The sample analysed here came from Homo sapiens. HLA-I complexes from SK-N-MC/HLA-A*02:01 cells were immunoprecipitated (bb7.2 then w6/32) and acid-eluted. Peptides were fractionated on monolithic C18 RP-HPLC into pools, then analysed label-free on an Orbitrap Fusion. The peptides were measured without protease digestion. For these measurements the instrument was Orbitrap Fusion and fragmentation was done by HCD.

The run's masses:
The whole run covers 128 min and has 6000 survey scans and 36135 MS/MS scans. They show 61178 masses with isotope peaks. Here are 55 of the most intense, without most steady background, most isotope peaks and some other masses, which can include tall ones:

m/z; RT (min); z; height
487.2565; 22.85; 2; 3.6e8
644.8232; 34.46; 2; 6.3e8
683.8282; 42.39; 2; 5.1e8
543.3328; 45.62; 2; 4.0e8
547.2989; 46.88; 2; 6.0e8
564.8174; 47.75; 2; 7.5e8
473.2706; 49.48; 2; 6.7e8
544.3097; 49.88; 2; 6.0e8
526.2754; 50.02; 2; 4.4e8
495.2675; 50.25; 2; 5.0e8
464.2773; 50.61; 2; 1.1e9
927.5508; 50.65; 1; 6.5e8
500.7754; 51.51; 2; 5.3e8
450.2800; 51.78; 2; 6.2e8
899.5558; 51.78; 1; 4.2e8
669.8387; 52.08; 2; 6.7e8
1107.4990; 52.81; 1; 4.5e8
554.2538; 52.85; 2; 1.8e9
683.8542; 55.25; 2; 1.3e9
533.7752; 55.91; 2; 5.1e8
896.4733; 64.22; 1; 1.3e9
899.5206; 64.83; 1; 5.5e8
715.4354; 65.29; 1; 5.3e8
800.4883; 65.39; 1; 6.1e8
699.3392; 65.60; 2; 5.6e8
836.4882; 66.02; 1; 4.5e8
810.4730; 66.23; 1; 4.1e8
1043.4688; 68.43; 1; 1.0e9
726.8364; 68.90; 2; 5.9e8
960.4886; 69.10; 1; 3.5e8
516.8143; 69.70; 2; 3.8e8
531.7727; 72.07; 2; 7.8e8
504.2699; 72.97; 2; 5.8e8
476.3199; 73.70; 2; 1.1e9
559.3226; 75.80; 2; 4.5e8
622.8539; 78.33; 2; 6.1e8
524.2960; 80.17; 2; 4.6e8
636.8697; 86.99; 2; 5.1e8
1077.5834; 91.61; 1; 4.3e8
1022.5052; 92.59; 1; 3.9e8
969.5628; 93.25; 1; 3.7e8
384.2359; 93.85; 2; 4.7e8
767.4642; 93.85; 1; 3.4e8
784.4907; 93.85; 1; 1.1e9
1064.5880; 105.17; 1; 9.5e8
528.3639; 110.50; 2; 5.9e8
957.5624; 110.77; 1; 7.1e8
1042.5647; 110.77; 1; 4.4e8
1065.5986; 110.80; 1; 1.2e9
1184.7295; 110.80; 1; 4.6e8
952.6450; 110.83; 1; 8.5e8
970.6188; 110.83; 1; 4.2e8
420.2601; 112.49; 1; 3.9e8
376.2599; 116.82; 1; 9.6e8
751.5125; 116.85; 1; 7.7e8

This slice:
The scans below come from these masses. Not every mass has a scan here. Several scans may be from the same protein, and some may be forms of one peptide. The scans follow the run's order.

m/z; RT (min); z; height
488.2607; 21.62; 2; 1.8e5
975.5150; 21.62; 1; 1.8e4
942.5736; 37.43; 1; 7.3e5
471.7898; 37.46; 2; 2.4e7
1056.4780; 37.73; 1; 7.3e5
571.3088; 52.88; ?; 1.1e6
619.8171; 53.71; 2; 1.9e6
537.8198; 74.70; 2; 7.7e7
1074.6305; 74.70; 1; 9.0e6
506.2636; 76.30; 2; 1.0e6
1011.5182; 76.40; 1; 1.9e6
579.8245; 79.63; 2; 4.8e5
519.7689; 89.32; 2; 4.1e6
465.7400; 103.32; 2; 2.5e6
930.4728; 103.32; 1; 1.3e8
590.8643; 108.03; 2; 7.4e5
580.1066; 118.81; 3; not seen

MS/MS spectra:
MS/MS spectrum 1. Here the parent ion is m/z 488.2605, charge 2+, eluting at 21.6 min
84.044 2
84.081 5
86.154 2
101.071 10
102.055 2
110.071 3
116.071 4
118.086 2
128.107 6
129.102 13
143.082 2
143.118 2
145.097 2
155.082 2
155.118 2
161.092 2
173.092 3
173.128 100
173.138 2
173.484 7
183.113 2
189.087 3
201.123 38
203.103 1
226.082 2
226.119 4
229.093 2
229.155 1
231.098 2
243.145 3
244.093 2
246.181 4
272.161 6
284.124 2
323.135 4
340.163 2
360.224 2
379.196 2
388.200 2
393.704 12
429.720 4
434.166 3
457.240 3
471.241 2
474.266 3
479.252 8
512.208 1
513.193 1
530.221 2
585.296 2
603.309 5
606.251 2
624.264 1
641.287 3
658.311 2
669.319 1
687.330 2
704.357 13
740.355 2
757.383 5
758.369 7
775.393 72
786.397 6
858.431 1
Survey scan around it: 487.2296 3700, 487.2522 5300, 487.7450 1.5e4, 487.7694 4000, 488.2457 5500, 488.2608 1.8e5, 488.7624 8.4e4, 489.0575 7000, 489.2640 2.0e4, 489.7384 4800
Possible sequences: {"TVATENNKV": "almost certain"}
Protein: E3 ubiquitin-protein ligase UBR5 (UBR5, O95071)
Interpreted peaks: 84.04 -> immonium E-H2O | 84.08 -> immonium K-NH3 | 102.06 -> immonium E | 118.09 -> y1 | 145.10 -> int(AT-CO) | 155.08 -> int(AT-H2O) | 173.09 -> int(AT) | 173.13 -> a2 | 183.11 -> b2-H2O | 201.12 -> b2 | 203.10 -> int(TE-CO) | 226.08 -> int(EN-H2O) | 229.09 -> int(NN) | 229.16 -> y2-NH3 | 231.10 -> int(TE) | 243.15 -> int(NK) | 244.09 -> int(EN) | 246.18 -> y2 | 272.16 -> b3 | 360.22 -> y3 | 379.20 -> y7-H2O++ | 388.20 -> y7++ | 429.72 -> b8++ | 457.24 -> y4-NH3 | 474.27 -> y4 | 479.25 -> parent-H2O++ | 585.30 -> y5-H2O | 603.31 -> y5 | 687.33 -> y6-NH3 | 704.36 -> y6 | 757.38 -> y7-H2O | 758.37 -> y7-NH3 | 775.39 -> y7 | 858.43 -> b8

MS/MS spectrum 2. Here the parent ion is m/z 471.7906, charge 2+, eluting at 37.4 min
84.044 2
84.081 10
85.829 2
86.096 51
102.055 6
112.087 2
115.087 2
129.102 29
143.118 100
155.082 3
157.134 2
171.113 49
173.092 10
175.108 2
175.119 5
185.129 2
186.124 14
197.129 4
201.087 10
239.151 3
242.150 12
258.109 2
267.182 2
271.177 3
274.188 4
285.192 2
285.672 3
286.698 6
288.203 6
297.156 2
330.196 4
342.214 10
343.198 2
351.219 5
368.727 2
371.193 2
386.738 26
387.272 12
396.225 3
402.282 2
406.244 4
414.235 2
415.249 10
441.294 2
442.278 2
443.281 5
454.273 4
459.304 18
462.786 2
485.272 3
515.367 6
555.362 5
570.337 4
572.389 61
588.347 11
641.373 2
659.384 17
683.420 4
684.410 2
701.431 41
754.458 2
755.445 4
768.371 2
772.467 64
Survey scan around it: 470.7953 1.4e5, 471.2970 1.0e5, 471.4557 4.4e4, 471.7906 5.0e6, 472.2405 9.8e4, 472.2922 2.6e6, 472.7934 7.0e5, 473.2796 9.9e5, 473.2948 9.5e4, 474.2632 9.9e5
Possible sequences: {"GLAEGKVRL": "almost certain"}
Protein: Intraflagellar transport protein 172 homolog (IFT172, Q9UG01)
Interpreted peaks: 84.04 -> immonium E-H2O | 84.08 -> immonium K-NH3 | 86.10 -> immonium L/I | 102.06 -> immonium E | 112.09 -> immonium R-NH3 | 143.12 -> a2 | 157.13 -> int(LA-CO) | 171.11 -> b2 | 173.09 -> int(AE-CO) | 185.13 -> int(LA) | 186.12 -> int(GK) | 201.09 -> int(AE) | 242.15 -> b3 | 258.11 -> int(AEG) | 271.18 -> y2-NH3 | 285.19 -> int(GKV) | 286.70 -> y5++ | 288.20 -> y2 | 342.21 -> y6-H2O++ | 343.20 -> a4 | 351.22 -> y6++ | 371.19 -> b4 | 386.74 -> y7++ | 387.27 -> y3 | 406.24 -> b8++ | 414.24 -> int(EGKV) | 441.29 -> int(GKVR) | 443.28 -> y8++ | 462.79 -> parent-H2O++ | 515.37 -> y4 | 555.36 -> y5-NH3 | 572.39 -> y5 | 683.42 -> y6-H2O | 684.41 -> y6-NH3 | 701.43 -> y6 | 754.46 -> y7-H2O | 755.45 -> y7-NH3 | 772.47 -> y7

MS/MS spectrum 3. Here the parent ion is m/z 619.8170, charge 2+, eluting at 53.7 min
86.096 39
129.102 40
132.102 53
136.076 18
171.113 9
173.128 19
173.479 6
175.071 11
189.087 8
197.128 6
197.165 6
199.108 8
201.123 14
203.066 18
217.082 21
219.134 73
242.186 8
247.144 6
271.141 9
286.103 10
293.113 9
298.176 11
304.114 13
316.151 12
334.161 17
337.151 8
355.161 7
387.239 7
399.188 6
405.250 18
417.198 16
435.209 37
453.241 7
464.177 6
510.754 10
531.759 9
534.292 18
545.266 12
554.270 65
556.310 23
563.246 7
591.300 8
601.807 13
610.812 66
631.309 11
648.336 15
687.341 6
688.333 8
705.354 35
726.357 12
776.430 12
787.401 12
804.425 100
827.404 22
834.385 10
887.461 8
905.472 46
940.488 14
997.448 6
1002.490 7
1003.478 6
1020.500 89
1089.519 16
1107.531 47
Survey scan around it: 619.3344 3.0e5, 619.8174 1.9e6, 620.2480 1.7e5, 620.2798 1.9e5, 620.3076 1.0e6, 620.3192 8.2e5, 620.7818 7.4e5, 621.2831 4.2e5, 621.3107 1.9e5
Possible sequences: {"KLYENGVTDSL": "almost certain"}
Protein: Cytochrome P450 20A1 (CYP20A1, Q6UW02)
Interpreted peaks: 86.10 -> immonium L/I | 132.10 -> y1 | 136.08 -> immonium Y | 175.07 -> int(DS-CO) | 189.09 -> int(TD-CO) | 201.12 -> y2-H2O | 203.07 -> int(DS) | 217.08 -> int(TD) | 219.13 -> y2 | 242.19 -> b2 | 271.14 -> int(NGV) | 286.10 -> int(TDS-H2O) | 293.11 -> int(YE) | 304.11 -> int(TDS) | 316.15 -> y3-H2O | 334.16 -> y3 | 387.24 -> b3-H2O | 405.25 -> b3 | 417.20 -> y4-H2O | 435.21 -> y4 | 453.24 -> b8++ | 464.18 -> int(YENG) | 510.75 -> b9++ | 534.29 -> b4 | 545.27 -> b10-H2O++ | 554.27 -> b10++ | 591.30 -> y6 | 610.81 -> parent-H2O++ | 631.31 -> b5-NH3 | 648.34 -> b5 | 687.34 -> b6-H2O | 688.33 -> b6-NH3 | 705.35 -> b6 | 776.43 -> a7 | 787.40 -> b7-NH3 | 804.43 -> b7 | 834.39 -> y8 | 887.46 -> b8-H2O | 905.47 -> b8 | 997.45 -> y9 | 1002.49 -> b9-H2O | 1003.48 -> b9-NH3 | 1020.50 -> b9 | 1089.52 -> b10-H2O | 1107.53 -> b10

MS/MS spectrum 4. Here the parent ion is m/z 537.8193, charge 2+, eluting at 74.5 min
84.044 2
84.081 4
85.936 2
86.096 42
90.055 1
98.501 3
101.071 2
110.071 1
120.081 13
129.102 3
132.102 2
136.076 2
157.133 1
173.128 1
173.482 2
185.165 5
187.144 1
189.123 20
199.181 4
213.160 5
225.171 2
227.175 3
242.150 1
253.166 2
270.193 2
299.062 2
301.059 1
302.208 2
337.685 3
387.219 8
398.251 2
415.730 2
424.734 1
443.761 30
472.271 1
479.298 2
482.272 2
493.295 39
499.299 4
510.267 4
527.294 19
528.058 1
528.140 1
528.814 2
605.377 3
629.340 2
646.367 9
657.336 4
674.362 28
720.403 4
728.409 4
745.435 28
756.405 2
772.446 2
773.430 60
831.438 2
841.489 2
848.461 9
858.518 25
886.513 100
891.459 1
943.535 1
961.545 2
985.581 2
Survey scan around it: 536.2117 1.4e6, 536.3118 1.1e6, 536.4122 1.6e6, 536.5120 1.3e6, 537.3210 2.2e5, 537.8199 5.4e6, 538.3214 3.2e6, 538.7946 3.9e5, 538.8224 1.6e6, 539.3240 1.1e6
Possible sequences: {"RLQEFVLVA": "almost certain"}
Protein: Ubiquitin carboxyl-terminal hydrolase 19 (USP19, O94966)
Interpreted peaks: 84.04 -> immonium E-H2O | 86.10 -> immonium L/I | 90.06 -> y1 | 101.07 -> immonium Q | 120.08 -> immonium F | 185.17 -> int(VL-CO) | 189.12 -> y2 | 213.16 -> int(VL) | 242.15 -> int(LQ) | 253.17 -> b2-NH3 | 270.19 -> b2 | 302.21 -> y3 | 337.69 -> b5++ | 387.22 -> b6++ | 398.25 -> b3 | 443.76 -> b7++ | 493.30 -> b8++ | 499.30 -> a4 | 510.27 -> b4-NH3 | 527.29 -> b4 | 528.81 -> parent-H2O++ | 646.37 -> a5 | 657.34 -> b5-NH3 | 674.36 -> b5 | 745.44 -> a6 | 756.41 -> b6-NH3 | 773.43 -> b6 | 858.52 -> a7 | 886.51 -> b7 | 985.58 -> b8
Likely co-fragmented peptide: ILQDGRIFI, charge 2, m/z 537.82; its peaks: 132.10 -> y1 | 227.18 -> b2 | 605.38 -> y5 | 720.40 -> y6 | 848.46 -> y7 | 943.54 -> b8 | 961.55 -> y8

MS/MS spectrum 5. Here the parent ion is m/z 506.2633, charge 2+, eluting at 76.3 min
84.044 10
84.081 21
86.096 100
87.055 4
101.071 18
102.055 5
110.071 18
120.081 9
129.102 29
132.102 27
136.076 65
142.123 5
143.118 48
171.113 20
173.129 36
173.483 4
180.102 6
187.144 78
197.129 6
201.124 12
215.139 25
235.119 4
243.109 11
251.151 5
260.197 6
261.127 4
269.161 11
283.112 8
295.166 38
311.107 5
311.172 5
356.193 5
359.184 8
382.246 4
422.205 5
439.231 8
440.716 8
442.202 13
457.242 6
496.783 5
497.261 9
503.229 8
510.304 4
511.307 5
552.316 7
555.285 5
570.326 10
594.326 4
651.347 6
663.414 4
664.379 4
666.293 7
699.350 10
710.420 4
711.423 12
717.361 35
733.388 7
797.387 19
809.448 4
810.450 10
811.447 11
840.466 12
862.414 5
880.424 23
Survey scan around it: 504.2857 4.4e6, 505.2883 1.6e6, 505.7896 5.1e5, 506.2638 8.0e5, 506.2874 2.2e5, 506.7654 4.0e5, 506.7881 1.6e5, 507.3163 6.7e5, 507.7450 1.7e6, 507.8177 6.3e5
Possible sequences: {"TIGGQIM(+15.99)YL": "almost certain"}
Protein: Eukaryotic peptide chain release factor GTP-binding subunit ERF3A (GSPT1, P15170)
Interpreted peaks: 84.04 -> immonium Q-NH3 | 86.10 -> immonium L/I | 101.07 -> immonium Q | 132.10 -> y1 | 136.08 -> immonium Y | 143.12 -> int(IG-CO) | 171.11 -> int(IG) | 187.14 -> a2 | 197.13 -> b2-H2O | 215.14 -> b2 | 243.11 -> int(GGQ) | 261.13 -> int(IM(+15.99)) | 283.11 -> int(M(+15.99)Y-CO) | 295.17 -> y2 | 311.11 -> int(M(+15.99)Y) | 311.17 -> b4-H2O | 356.19 -> int(IGGQ) | 439.23 -> b5-H2O | 442.20 -> y3 | 457.24 -> b5 | 497.26 -> parent-H2O++ | 552.32 -> b6-H2O | 555.29 -> y4 | 570.33 -> b6 | 699.35 -> b7-H2O | 717.36 -> b7 | 733.39 -> y7-CH4SO | 797.39 -> y7 | 862.41 -> b8-H2O | 880.42 -> b8

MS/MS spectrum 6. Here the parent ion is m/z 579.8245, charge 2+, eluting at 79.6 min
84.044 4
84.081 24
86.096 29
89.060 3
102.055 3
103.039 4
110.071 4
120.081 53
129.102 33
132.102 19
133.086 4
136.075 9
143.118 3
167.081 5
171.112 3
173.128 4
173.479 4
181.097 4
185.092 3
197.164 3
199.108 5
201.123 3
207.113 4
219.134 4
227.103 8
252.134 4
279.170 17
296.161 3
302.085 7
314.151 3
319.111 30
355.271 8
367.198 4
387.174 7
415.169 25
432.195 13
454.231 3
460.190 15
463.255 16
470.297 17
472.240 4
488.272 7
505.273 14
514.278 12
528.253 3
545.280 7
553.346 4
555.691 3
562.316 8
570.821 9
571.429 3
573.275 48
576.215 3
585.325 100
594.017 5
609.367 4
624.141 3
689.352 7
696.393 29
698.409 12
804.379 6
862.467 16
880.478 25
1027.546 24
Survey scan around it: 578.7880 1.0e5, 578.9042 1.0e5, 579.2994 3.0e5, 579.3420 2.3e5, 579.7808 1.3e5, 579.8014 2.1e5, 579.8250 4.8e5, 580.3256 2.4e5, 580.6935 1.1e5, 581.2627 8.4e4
Possible sequences: {"KLLDPEPSFL": "almost certain"}
Protein: Gasdermin-C (GSDMC, Q9BYG8)
Interpreted peaks: 84.04 -> immonium E-H2O | 84.08 -> immonium K-NH3 | 86.10 -> immonium L/I | 102.06 -> immonium E | 120.08 -> immonium F | 132.10 -> y1 | 279.17 -> y2 | 355.27 -> b3 | 463.26 -> y4 | 470.30 -> b4 | 505.27 -> b9-H2O++ | 514.28 -> b9++ | 570.82 -> parent-H2O++ | 689.35 -> y6 | 696.39 -> b6 | 804.38 -> y7 | 862.47 -> b8-H2O | 880.48 -> b8 | 1027.55 -> b9

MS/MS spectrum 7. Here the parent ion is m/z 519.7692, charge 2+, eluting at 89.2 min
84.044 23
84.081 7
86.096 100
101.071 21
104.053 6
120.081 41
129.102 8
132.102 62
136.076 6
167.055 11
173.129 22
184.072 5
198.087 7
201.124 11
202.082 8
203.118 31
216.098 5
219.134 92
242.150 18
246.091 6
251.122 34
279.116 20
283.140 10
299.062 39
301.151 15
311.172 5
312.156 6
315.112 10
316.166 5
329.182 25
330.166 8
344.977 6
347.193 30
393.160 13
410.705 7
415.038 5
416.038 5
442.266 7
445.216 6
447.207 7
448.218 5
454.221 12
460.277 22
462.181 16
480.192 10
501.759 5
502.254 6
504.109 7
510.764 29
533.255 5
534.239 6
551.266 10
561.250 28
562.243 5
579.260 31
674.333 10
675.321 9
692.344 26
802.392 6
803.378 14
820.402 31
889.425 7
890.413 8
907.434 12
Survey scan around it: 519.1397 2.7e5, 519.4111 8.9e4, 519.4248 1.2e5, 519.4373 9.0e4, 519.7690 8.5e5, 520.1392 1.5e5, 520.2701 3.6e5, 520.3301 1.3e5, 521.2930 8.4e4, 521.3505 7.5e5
Possible sequences: {"FMNSVIQSL": "almost certain"}
Protein: Ubiquitin carboxyl-terminal hydrolase 19 (USP19, O94966)
Interpreted peaks: 84.04 -> immonium Q-NH3 | 86.10 -> immonium L/I | 101.07 -> immonium Q | 104.05 -> immonium M | 120.08 -> immonium F | 132.10 -> y1 | 184.07 -> int(NS-H2O) | 198.09 -> int(QS-H2O) | 201.12 -> y2-H2O | 202.08 -> int(NS) | 216.10 -> int(QS) | 219.13 -> y2 | 242.15 -> int(IQ) | 246.09 -> int(MN) | 251.12 -> a2 | 279.12 -> b2 | 283.14 -> int(NSV-H2O) | 301.15 -> int(NSV) | 329.18 -> y3-H2O | 330.17 -> y3-NH3 | 347.19 -> y3 | 393.16 -> b3 | 442.27 -> y4-H2O | 460.28 -> y4 | 462.18 -> b4-H2O | 480.19 -> b4 | 510.76 -> parent-H2O++ | 551.27 -> a5 | 561.25 -> b5-H2O | 579.26 -> b5 | 674.33 -> b6-H2O | 675.32 -> b6-NH3 | 692.34 -> b6 | 802.39 -> b7-H2O | 803.38 -> b7-NH3 | 820.40 -> b7 | 889.43 -> b8-H2O | 890.41 -> b8-NH3 | 907.43 -> b8

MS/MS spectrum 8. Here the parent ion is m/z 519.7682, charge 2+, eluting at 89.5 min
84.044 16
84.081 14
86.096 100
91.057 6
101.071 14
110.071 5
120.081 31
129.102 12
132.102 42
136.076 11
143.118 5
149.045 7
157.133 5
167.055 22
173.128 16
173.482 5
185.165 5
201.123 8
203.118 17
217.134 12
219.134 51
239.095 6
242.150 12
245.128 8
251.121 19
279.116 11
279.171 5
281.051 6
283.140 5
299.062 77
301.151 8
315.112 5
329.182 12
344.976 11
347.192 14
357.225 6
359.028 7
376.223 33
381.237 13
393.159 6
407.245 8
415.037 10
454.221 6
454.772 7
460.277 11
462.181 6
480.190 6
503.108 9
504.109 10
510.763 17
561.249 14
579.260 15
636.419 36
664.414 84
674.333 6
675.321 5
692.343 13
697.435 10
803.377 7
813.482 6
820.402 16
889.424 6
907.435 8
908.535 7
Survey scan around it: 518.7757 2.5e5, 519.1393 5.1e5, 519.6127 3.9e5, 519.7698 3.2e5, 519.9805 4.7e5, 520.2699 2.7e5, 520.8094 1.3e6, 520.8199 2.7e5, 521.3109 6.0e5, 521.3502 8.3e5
The same precursor as scan 7 and at about the same time. The peaks in common include that scan's b5, b6, b7, b8, y1, y2, y3 and y4.
Possible sequences: {"FMNSVIQSL": "almost certain"}
Protein: Ubiquitin carboxyl-terminal hydrolase 19 (USP19, O94966)
Interpreted peaks: 84.04 -> immonium Q-NH3 | 86.10 -> immonium L/I | 101.07 -> immonium Q | 120.08 -> immonium F | 132.10 -> y1 | 201.12 -> y2-H2O | 219.13 -> y2 | 242.15 -> int(IQ) | 251.12 -> a2 | 279.12 -> b2 | 283.14 -> int(NSV-H2O) | 301.15 -> int(NSV) | 329.18 -> y3-H2O | 347.19 -> y3 | 393.16 -> b3 | 460.28 -> y4 | 462.18 -> b4-H2O | 480.19 -> b4 | 510.76 -> parent-H2O++ | 561.25 -> b5-H2O | 579.26 -> b5 | 674.33 -> b6-H2O | 675.32 -> b6-NH3 | 692.34 -> b6 | 803.38 -> b7-NH3 | 820.40 -> b7 | 889.42 -> b8-H2O | 907.44 -> b8

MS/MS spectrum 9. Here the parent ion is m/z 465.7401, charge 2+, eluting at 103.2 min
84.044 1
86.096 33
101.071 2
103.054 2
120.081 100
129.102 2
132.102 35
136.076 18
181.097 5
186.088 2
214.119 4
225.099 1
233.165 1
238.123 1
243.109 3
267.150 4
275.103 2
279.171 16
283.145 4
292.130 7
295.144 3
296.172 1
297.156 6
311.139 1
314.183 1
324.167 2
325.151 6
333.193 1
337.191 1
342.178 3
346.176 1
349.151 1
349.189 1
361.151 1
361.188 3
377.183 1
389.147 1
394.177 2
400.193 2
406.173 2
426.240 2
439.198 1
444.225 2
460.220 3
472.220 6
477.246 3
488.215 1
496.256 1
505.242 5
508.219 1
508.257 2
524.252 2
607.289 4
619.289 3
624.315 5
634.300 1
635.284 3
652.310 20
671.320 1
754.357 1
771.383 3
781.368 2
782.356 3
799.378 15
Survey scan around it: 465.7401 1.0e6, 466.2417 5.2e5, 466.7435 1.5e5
Possible sequences: {"YQGGVFFL": "almost certain"}
Protein: Ubiquitin-conjugating enzyme E2 D1 (UBE2D1, P51668) (or a close relative)
Interpreted peaks: 84.04 -> immonium Q-NH3 | 86.10 -> immonium L/I | 101.07 -> immonium Q | 120.08 -> immonium F | 132.10 -> y1 | 136.08 -> immonium Y | 186.09 -> int(QG) | 214.12 -> int(GGV) | 243.11 -> int(QGG) | 267.15 -> int(FF-CO) | 275.10 -> b2-NH3 | 279.17 -> y2 | 292.13 -> b2 | 295.14 -> int(FF) | 342.18 -> int(QGGV) | 349.15 -> b3 | 361.19 -> int(GGVF) | 389.15 -> b4-NH3 | 406.17 -> b4 | 426.24 -> y3 | 477.25 -> a5 | 488.22 -> b5-NH3 | 505.24 -> b5 | 624.32 -> a6 | 634.30 -> b6-H2O | 635.28 -> b6-NH3 | 652.31 -> b6 | 771.38 -> a7 | 781.37 -> b7-H2O | 782.36 -> b7-NH3 | 799.38 -> b7

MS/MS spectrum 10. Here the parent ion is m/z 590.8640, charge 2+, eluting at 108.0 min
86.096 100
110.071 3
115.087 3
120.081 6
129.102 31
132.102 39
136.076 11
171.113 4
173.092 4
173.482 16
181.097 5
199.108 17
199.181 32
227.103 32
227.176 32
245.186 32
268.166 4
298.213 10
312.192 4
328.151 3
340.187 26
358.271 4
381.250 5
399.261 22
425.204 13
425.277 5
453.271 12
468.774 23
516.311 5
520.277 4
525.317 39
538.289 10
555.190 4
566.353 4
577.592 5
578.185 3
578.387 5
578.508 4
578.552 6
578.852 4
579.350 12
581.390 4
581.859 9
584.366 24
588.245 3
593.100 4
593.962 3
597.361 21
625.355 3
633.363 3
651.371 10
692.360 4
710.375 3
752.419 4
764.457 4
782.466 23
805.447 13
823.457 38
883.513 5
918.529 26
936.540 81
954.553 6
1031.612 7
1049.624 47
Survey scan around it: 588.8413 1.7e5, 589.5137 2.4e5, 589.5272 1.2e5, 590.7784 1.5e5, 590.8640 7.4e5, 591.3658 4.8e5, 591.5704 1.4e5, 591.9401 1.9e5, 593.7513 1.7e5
Possible sequences: {"LLATPTPELLL": "almost certain"}
Protein: Ubiquitin carboxyl-terminal hydrolase 19 (USP19, O94966)
Interpreted peaks: 86.10 -> immonium L/I | 132.10 -> y1 | 171.11 -> int(TP-CO) | 173.09 -> int(AT) | 181.10 -> int(TP-H2O) | 199.11 -> int(TP) | 199.18 -> a2 | 227.10 -> int(PE) | 227.18 -> b2 | 245.19 -> y2 | 298.21 -> b3 | 328.15 -> int(TPE) | 340.19 -> int(PEL) | 358.27 -> y3 | 381.25 -> b4-H2O | 399.26 -> b4 | 425.20 -> int(PTPE) | 453.27 -> int(PELL) | 538.29 -> int(PTPEL) | 566.35 -> y5-H2O | 579.35 -> b6-H2O | 581.86 -> parent-H2O++ | 584.37 -> y5 | 597.36 -> b6 | 651.37 -> int(PTPELL) | 764.46 -> y7-H2O | 782.47 -> y7 | 805.45 -> b8-H2O | 823.46 -> b8 | 883.51 -> y8 | 918.53 -> b9-H2O | 936.54 -> b9 | 954.55 -> y9 | 1031.61 -> b10-H2O | 1049.62 -> b10

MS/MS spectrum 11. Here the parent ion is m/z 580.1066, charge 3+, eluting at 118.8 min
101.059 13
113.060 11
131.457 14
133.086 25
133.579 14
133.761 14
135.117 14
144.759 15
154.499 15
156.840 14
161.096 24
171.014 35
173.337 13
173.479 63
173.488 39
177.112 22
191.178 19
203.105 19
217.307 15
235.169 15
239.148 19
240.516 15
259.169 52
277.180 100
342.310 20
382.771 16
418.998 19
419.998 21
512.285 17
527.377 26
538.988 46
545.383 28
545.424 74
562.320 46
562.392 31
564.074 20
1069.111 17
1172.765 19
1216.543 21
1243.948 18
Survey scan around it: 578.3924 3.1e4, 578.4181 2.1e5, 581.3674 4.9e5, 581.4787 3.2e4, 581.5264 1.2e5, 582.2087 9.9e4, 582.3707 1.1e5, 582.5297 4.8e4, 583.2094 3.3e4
Possible sequences: unassigned

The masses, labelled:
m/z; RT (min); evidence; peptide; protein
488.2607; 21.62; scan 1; TVATENNKV; UBR5
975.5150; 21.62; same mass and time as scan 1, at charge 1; TVATENNKV; UBR5
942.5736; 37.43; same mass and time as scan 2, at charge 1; GLAEGKVRL; IFT172
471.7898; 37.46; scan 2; GLAEGKVRL; IFT172
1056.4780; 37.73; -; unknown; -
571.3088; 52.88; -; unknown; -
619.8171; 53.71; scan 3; KLYENGVTDSL; CYP20A1
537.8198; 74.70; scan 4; RLQEFVLVA; USP19
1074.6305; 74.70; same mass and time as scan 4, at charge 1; RLQEFVLVA; USP19
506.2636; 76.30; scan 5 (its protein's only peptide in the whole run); TIGGQIM(+15.99)YL; GSPT1 (rests on one peptide)
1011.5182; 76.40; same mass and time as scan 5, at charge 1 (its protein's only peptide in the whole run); TIGGQIM(+15.99)YL; GSPT1 (rests on one peptide)
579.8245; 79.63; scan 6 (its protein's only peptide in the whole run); KLLDPEPSFL; GSDMC (rests on one peptide)
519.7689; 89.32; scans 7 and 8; FMNSVIQSL; USP19
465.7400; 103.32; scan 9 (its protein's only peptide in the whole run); YQGGVFFL; UBE2D1 (or a close relative) (rests on one peptide)
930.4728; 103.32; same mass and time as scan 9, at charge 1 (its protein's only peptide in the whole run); YQGGVFFL; UBE2D1 (or a close relative) (rests on one peptide)
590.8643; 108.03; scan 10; LLATPTPELLL; USP19
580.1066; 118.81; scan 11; unknown; -

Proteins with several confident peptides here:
- Scans 4, 7, 8 and 10: 3 peptides of Ubiquitin carboxyl-terminal hydrolase 19 (USP19, O94966). These scans cover residues 108-118, 507-515 and 1028-1036 of its 1318 residues.